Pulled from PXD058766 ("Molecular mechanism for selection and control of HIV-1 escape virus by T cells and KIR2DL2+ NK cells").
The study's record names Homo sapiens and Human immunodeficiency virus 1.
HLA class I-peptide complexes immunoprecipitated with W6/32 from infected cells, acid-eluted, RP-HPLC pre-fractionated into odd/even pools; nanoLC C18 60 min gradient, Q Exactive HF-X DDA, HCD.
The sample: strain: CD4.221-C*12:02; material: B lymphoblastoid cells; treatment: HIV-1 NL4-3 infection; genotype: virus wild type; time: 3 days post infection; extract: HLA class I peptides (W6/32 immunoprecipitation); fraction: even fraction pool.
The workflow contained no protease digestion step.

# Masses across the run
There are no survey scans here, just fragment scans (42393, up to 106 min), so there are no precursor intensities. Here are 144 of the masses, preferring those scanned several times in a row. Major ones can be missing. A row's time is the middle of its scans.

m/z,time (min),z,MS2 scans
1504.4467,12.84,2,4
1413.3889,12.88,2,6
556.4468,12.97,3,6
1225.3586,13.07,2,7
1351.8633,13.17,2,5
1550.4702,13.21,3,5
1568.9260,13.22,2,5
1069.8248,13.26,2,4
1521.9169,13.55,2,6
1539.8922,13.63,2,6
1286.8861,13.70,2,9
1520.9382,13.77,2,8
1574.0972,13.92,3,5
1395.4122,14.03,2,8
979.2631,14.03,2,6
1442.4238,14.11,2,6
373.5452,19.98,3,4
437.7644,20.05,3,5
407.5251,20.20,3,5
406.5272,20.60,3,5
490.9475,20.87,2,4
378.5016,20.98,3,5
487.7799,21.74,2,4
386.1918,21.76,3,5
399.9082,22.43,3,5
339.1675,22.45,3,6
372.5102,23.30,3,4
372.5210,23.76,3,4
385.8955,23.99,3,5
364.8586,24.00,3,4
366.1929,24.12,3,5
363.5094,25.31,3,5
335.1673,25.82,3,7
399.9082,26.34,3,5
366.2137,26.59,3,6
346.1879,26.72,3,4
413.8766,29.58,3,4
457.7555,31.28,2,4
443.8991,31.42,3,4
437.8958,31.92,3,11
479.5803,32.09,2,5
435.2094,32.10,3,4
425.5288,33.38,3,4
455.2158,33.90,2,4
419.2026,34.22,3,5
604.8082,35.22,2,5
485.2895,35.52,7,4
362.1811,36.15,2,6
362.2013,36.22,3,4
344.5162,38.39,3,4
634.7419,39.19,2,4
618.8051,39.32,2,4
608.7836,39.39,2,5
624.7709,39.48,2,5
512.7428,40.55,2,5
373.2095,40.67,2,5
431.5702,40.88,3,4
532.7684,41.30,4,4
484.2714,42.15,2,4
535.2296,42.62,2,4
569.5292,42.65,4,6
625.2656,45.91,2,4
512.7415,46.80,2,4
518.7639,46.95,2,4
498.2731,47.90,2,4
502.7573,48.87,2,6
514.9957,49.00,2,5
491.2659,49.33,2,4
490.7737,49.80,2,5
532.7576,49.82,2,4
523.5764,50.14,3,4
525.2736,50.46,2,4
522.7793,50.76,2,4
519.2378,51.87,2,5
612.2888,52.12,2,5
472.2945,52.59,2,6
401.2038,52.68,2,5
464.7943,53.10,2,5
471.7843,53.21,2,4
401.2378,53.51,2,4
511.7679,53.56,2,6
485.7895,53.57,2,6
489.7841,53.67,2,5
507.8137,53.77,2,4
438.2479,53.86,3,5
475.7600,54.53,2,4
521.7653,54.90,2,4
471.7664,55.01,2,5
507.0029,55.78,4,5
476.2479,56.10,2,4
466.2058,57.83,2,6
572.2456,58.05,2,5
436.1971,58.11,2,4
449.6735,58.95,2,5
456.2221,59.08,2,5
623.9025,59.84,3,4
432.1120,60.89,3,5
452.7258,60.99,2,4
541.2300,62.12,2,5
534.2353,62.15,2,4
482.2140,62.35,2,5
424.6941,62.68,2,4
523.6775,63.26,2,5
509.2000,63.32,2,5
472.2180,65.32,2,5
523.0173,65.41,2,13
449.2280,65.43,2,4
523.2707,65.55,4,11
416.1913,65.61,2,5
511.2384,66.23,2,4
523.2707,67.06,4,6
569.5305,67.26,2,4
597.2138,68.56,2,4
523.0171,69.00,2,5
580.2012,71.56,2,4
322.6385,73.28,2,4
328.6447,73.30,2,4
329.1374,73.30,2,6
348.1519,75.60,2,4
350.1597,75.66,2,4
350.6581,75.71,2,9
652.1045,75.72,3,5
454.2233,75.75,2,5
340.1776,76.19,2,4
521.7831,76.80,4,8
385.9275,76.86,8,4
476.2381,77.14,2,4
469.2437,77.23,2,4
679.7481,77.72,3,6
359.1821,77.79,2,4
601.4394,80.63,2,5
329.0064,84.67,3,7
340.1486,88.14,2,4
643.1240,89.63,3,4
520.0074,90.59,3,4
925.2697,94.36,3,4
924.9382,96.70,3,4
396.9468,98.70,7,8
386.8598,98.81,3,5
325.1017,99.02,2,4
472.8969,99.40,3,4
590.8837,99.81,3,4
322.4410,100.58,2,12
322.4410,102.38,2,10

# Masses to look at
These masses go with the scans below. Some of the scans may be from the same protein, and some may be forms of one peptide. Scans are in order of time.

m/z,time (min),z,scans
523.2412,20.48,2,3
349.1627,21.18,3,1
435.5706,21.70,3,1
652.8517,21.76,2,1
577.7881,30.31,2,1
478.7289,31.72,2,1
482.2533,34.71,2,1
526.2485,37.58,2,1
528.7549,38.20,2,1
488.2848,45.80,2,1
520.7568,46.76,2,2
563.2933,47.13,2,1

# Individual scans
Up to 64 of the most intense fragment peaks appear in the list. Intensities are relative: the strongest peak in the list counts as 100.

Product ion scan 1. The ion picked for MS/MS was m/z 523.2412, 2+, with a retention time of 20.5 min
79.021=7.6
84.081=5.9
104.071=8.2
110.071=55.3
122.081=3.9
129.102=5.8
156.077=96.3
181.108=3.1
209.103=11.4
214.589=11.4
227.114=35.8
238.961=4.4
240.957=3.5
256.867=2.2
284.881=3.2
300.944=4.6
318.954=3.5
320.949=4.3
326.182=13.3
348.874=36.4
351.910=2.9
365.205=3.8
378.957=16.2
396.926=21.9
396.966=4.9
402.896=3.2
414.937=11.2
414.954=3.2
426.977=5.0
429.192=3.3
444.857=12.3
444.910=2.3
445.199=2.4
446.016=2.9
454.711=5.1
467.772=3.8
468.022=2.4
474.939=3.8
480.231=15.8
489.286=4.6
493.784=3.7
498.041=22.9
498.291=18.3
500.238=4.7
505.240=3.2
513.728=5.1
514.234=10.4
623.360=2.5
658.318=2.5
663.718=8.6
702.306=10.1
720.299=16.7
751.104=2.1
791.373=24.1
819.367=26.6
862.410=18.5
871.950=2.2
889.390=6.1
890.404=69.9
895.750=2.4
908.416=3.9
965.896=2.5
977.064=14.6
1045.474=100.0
Interpretation: HARDHCVAH - very strong
Marked peaks: 110.071 imm H, 156.077 y1, 181.108 a2, 209.103 b2, 227.114 y2, 326.182 y3, 365.205 b3, 429.192 y4, 454.711 y8++, 480.231 b4, 514.234 parent-H2O++, 720.299 b6, 791.373 a7, 819.367 b7, 862.410 a8, 890.404 b8, 908.416 y8, 1045.474 parent

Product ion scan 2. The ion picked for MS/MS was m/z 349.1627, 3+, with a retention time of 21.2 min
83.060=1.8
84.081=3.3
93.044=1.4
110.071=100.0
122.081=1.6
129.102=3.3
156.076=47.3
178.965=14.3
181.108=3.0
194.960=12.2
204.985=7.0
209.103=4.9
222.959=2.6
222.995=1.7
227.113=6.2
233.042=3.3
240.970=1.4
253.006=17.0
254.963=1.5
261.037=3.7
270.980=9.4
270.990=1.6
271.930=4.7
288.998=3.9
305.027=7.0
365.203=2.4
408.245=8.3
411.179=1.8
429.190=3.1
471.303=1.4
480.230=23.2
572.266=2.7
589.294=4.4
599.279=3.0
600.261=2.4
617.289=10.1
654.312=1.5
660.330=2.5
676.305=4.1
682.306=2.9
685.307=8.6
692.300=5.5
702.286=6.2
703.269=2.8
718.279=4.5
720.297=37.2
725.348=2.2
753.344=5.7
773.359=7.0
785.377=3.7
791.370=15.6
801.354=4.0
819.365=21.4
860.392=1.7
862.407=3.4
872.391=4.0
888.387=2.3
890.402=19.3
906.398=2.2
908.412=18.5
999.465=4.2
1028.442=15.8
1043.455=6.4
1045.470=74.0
Same neutral mass as scan 1, at another charge. Shared peaks include scan 1's b4, b6, b7, b8, y1, y2, y4 and y8.
Interpretation: HARDHCVAH - very strong
Marked peaks: 110.071 imm H, 156.076 y1, 181.108 a2, 209.103 b2, 227.113 y2, 365.203 b3, 411.179 y4-H2O, 429.190 y4, 480.230 b4, 589.294 a5, 599.279 b5-H2O, 600.261 b5-NH3, 617.289 b5, 692.300 a6, 702.286 b6-H2O, 703.269 b6-NH3, 720.297 b6, 791.370 a7, 801.354 b7-H2O, 819.365 b7, 862.407 a8, 872.391 b8-H2O, 890.402 b8, 908.412 y8, 1045.470 parent

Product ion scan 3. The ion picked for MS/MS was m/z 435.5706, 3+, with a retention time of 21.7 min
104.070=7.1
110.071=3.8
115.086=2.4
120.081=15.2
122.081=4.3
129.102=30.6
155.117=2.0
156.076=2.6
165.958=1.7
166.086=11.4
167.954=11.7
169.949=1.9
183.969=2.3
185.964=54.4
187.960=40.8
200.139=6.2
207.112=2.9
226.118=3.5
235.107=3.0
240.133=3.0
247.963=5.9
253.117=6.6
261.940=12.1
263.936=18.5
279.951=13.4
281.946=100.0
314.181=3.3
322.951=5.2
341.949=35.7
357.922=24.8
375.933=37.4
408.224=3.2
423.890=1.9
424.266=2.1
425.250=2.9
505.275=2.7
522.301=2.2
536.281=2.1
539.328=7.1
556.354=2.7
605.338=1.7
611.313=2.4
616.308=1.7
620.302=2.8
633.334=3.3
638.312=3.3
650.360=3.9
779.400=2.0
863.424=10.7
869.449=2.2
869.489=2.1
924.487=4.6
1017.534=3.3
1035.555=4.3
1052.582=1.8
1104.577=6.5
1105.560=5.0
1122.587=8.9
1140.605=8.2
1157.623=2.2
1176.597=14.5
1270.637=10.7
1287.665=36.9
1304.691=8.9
Interpretation: KAKNPQEQKSF - very strong
Marked peaks: 120.081 imm F, 166.086 y1, 200.139 b2, 235.107 y2-H2O, 253.117 y2, 424.266 b4-H2O, 425.250 b4-NH3, 522.301 b5-NH3, 539.328 b5, 620.302 y5-H2O, 638.312 y5, 650.360 b6-NH3, 779.400 b7-NH3, 863.424 y7, 924.487 b8, 1035.555 b9-NH3, 1052.582 b9, 1105.560 y9, 1122.587 b10-NH3, 1176.597 y10, 1304.691 parent

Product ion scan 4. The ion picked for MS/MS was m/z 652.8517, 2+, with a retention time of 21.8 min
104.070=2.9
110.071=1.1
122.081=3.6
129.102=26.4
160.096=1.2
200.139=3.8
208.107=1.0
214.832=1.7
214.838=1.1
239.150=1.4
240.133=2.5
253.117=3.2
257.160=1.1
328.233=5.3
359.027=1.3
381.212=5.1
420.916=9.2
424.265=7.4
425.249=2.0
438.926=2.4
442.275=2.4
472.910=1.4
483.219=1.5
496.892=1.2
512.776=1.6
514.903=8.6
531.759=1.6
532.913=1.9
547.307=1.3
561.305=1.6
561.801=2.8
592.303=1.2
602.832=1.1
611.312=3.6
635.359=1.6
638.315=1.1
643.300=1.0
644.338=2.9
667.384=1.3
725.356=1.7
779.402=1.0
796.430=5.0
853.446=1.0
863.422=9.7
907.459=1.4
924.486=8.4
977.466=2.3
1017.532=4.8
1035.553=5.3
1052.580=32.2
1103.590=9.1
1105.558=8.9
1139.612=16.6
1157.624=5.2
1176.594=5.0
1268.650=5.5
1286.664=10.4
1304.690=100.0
Same neutral mass as scan 3, in a different charge state and at about the same time. Shared peaks include scan 3's b2, b8, b9, y2, y5, y7, y9 and y10.
Interpretation: KAKNPQEQKSF - very strong
Marked peaks: 200.139 b2, 253.117 y2, 328.233 b3, 381.212 y3, 424.265 b4-H2O, 425.249 b4-NH3, 442.275 b4, 483.219 PQEQ internal, 561.305 b10-H2O++, 561.801 b10-NH3++, 611.312 PQEQK internal, 638.315 y5, 644.338 parent-NH3++, 667.384 b6, 779.402 b7-NH3, 796.430 b7, 863.422 y7, 907.459 b8-NH3, 924.486 b8, 977.466 y8, 1035.553 b9-NH3, 1052.580 b9, 1105.558 y9, 1139.612 b10, 1176.594 y10, 1304.690 parent

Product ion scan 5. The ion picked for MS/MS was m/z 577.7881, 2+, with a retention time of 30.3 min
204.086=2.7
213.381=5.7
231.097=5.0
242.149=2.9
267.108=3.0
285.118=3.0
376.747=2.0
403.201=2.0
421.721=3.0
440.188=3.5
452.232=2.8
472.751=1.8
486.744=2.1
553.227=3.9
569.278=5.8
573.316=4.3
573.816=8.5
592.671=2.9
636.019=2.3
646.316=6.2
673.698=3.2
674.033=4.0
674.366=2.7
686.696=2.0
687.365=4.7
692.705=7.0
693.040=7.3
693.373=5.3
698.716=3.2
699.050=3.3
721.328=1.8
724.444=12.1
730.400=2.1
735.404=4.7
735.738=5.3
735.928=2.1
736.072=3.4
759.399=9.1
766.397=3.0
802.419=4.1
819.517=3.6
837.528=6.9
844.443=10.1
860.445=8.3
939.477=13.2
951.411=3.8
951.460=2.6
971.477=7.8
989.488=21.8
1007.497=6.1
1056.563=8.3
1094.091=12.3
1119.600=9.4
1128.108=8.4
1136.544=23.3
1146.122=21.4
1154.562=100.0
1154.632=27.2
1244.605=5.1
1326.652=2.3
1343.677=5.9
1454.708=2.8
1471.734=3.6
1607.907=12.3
Interpretation: NTHRHLTEF - very strong
Marked peaks: 421.721 b7-H2O++, 569.278 parent-NH3++, 646.316 b5, 759.399 b6, 802.419 y6, 860.445 b7, 939.477 y7, 971.477 b8-H2O, 989.488 b8, 1154.562 parent

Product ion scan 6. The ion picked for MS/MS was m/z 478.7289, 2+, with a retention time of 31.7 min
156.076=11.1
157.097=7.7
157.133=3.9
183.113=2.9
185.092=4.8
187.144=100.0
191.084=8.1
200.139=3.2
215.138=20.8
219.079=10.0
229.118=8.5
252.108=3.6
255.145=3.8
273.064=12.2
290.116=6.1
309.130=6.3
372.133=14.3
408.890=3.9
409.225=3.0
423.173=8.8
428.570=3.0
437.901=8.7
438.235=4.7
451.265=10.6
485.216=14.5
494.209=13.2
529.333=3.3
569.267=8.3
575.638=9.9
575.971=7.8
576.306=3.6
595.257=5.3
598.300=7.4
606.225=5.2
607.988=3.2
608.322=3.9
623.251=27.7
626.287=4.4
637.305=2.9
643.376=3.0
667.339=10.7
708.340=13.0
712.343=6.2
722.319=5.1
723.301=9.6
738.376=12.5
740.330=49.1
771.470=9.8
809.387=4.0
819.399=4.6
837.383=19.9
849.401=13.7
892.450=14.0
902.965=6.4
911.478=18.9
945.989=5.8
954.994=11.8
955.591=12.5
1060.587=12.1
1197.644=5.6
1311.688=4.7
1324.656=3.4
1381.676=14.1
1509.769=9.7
Interpretation: M[Oxidation]AASEPVVH - moderate; else M[Oxidation]AASERLY - very weak
More than one sequence is compatible with the scan.
Marked peaks for the first candidate: 156.076 y1, 191.084 a2, 219.079 b2, 255.145 y2, 290.116 b3, 451.265 y4, 667.339 y6, 738.376 y7

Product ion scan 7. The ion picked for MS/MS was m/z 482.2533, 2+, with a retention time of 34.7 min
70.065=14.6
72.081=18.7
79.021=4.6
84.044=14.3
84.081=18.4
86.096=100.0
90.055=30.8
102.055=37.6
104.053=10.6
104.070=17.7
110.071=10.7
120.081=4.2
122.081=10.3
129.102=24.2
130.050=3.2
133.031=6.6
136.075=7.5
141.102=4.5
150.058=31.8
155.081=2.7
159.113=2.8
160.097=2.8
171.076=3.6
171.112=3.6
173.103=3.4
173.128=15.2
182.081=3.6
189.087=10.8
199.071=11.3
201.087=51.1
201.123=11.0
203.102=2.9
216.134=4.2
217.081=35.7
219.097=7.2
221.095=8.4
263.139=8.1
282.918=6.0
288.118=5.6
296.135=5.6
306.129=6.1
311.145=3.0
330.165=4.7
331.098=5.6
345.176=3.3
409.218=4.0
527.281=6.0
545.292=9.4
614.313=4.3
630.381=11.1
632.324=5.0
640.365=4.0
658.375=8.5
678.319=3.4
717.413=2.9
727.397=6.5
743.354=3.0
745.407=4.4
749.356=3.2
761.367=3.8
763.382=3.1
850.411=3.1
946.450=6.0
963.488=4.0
Interpretation: LSKSEISEA - very strong
Marked peaks: 84.044 imm E-H2O, 84.081 imm K-NH3, 86.096 imm L/I, 90.055 y1, 102.055 imm E, 173.128 a2, 201.087 y2-H2O, 201.123 b2, 219.097 y2, 288.118 y3-H2O, 306.129 y3, 330.165 SEI internal, 345.176 KSE internal, 527.281 b5-H2O, 545.292 b5, 630.381 a6, 640.365 b6-H2O, 658.375 b6, 717.413 a7, 727.397 b7-H2O, 745.407 b7, 763.382 y7, 850.411 y8

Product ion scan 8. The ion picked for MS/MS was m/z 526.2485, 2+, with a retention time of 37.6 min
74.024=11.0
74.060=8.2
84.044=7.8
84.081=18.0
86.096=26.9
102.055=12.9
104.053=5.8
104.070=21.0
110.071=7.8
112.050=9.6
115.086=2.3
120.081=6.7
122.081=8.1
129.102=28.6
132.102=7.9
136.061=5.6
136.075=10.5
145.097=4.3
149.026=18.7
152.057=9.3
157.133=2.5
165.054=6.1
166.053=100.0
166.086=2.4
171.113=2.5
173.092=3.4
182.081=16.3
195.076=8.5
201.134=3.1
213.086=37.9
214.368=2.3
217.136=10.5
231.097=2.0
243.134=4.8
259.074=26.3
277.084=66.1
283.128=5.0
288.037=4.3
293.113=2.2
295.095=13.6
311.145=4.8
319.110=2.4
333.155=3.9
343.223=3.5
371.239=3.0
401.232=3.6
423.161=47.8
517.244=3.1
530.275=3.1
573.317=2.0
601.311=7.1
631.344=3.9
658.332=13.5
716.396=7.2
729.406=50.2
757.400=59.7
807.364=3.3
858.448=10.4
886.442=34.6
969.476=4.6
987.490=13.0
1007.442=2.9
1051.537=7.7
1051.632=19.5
Interpretation: MLREAGVEM[Oxidation] - very strong
Marked peaks: 84.044 imm E-H2O, 86.096 imm L/I, 102.055 imm E, 104.053 imm M, 166.053 y1, 217.136 a2, 231.097 y2-CH4SO, 277.084 y2-H2O, 295.095 y2, 401.232 b3, 517.244 parent-H2O++, 530.275 b4, 573.317 a5, 601.311 b5, 658.332 b6, 729.406 a7, 757.400 b7, 807.364 y7, 858.448 a8, 886.442 b8

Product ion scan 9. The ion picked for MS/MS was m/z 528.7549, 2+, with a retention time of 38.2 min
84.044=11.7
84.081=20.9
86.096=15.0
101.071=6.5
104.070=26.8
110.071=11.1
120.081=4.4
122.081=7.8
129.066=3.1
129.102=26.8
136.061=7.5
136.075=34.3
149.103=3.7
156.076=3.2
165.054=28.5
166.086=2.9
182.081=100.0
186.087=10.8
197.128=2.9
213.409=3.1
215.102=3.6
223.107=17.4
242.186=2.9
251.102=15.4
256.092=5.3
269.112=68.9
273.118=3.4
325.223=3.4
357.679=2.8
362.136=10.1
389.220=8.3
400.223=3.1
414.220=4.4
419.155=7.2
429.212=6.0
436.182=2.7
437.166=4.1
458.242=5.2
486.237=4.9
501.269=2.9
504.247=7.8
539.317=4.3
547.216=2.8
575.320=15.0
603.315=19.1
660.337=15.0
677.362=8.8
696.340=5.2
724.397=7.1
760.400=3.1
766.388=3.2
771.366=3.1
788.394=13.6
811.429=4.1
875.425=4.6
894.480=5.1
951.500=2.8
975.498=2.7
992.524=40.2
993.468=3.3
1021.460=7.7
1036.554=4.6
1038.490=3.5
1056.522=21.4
Interpretation: KIM[Oxidation]DVGQSY - very strong
Marked peaks: 84.044 imm Q-NH3, 84.081 imm K-NH3, 86.096 imm L/I, 101.071 imm Q, 136.075 imm Y, 182.081 y1, 186.087 GQ internal, 215.102 DV internal, 242.186 b2, 251.102 y2-H2O, 269.112 y2, 273.118 GQS internal, 325.223 b3-CH4SO, 362.136 M[Oxidation]DV internal, 389.220 b3, 419.155 M[Oxidation]DVG internal, 429.212 b8-H2O++, 436.182 y4-H2O, 437.166 y4-NH3, 486.237 b4-H2O, 504.247 b4, 539.317 b5-CH4SO, 575.320 a5, 603.315 b5, 660.337 b6, 724.397 b7-CH4SO, 760.400 a7, 771.366 b7-NH3, 788.394 b7, 811.429 b8-CH4SO, 875.425 b8

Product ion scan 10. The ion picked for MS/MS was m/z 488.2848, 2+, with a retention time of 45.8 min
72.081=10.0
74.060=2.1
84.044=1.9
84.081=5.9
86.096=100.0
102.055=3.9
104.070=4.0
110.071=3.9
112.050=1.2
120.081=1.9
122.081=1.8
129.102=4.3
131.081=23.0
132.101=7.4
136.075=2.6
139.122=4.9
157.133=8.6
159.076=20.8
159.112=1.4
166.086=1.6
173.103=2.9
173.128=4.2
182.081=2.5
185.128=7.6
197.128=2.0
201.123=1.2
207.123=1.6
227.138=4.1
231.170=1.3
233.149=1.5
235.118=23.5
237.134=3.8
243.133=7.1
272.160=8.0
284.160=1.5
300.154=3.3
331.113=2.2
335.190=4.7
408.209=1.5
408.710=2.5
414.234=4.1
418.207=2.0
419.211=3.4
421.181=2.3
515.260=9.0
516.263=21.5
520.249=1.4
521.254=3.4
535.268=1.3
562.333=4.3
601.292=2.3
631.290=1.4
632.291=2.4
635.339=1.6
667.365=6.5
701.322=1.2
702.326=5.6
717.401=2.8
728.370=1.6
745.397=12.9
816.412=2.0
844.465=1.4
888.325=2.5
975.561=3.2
Interpretation: KGIDPPHVL - strong
Marked peaks: 72.081 imm V, 84.081 imm K-NH3, 86.096 imm L/I, 110.071 imm H, 132.101 y1, 231.170 y2, 414.234 b4, 562.333 y5, 717.401 a7, 728.370 b7-NH3, 745.397 b7, 844.465 b8, 975.561 parent

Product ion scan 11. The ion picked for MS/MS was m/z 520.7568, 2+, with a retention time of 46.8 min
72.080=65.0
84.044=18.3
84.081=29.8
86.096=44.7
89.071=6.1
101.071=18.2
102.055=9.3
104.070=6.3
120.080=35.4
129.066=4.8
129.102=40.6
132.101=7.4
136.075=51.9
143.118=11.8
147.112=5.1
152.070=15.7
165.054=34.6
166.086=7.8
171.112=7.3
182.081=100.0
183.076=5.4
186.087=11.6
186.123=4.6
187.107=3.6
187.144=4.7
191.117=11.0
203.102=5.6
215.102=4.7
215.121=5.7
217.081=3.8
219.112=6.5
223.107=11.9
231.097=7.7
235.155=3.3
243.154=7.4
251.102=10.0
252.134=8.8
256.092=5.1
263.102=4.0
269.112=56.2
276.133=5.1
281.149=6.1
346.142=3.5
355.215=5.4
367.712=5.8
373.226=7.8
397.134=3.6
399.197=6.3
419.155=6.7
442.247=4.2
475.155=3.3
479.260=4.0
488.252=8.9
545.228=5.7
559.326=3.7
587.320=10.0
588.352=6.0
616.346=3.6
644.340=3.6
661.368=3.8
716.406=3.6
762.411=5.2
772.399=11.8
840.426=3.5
Relative to scan 9, the neutral mass is about 16.00 Da lighter. Shared peaks include scan 9's y1 and y2. Shifted by that mass: that scan's b3 to 373.226, b4 to 488.252, b5 to 587.320, b6 to 644.340, b7 to 772.399.
Interpretation: KIMDVGQSY - very strong
Marked peaks: 72.080 imm V, 84.044 imm Q-NH3, 84.081 imm K-NH3, 86.096 imm L/I, 101.071 imm Q, 136.075 imm Y, 182.081 y1, 186.087 GQ internal, 187.107 DV-CO internal, 215.102 DV internal, 251.102 y2-H2O, 269.112 y2, 346.142 MDV internal, 355.215 b3-H2O, 373.226 b3, 488.252 b4, 559.326 a5, 587.320 b5, 616.346 a6, 644.340 b6, 772.399 b7

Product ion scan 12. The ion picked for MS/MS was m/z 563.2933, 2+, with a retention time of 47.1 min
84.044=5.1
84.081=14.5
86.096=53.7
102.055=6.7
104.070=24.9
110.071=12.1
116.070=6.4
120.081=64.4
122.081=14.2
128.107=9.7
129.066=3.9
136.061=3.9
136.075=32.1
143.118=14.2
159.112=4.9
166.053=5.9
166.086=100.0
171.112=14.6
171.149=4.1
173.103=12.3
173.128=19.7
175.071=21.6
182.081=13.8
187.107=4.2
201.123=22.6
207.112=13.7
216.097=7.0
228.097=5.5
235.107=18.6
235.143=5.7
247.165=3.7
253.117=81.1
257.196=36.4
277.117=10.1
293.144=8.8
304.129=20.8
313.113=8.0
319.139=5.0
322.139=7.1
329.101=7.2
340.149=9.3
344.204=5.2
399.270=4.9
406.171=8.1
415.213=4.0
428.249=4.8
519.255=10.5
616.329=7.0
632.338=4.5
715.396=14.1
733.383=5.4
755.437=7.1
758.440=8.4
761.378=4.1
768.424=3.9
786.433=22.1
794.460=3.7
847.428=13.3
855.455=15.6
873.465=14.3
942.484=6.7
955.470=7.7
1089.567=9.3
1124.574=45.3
Interpretation: VAKESSLASSF - very strong
Marked peaks: 84.044 imm E-H2O, 84.081 imm K-NH3, 86.096 imm L/I, 102.055 imm E, 120.081 imm F, 143.118 a2, 166.086 y1, 171.112 b2, 173.128 SL-CO internal, 175.071 SS internal, 201.123 SL internal, 235.107 y2-H2O, 253.117 y2, 293.144 b6-NH3++, 322.139 y3-H2O, 340.149 y3, 428.249 b4, 715.396 b7, 758.440 a8, 768.424 b8-H2O, 786.433 b8, 855.455 b9-H2O, 873.465 b9, 942.484 b10-H2O, 955.470 y9

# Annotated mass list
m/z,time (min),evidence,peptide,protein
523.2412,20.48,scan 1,HARDHCVAH,UQCRH
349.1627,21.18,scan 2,HARDHCVAH,UQCRH
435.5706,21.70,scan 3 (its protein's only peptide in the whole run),KAKNPQEQKSF,EMC10 (rests on one peptide)
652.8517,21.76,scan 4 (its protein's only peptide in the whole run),KAKNPQEQKSF,EMC10 (rests on one peptide)
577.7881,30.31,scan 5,NTHRHLTEF,DARS1
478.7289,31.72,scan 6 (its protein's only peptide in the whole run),M[Oxidation]AASEPVVH (uncertain),"DSG4, if the peptide is right (rests on one peptide)"
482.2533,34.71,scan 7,LSKSEISEA,EPS15
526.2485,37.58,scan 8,MLREAGVEM[Oxidation],DARS1
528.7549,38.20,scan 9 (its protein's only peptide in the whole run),KIM[Oxidation]DVGQSY,PFKFB4 (rests on one peptide)
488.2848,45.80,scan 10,KGIDPPHVL,EPS15
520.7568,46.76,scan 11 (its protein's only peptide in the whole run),KIMDVGQSY,PFKFB4 (rests on one peptide)
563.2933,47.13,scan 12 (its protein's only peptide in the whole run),VAKESSLASSF,AP4E1 (rests on one peptide)

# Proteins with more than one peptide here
- Scans 5 and 8: 2 peptides of Aspartate--tRNA ligase, cytoplasmic (DARS1, P14868). These scans cover residues 278-286 and 354-362 of its 501 residues.
- Scans 7 and 10: 2 peptides of Epidermal growth factor receptor substrate 15 (EPS15, P42566). These scans cover residues 295-303 and 888-896 of its 896 residues.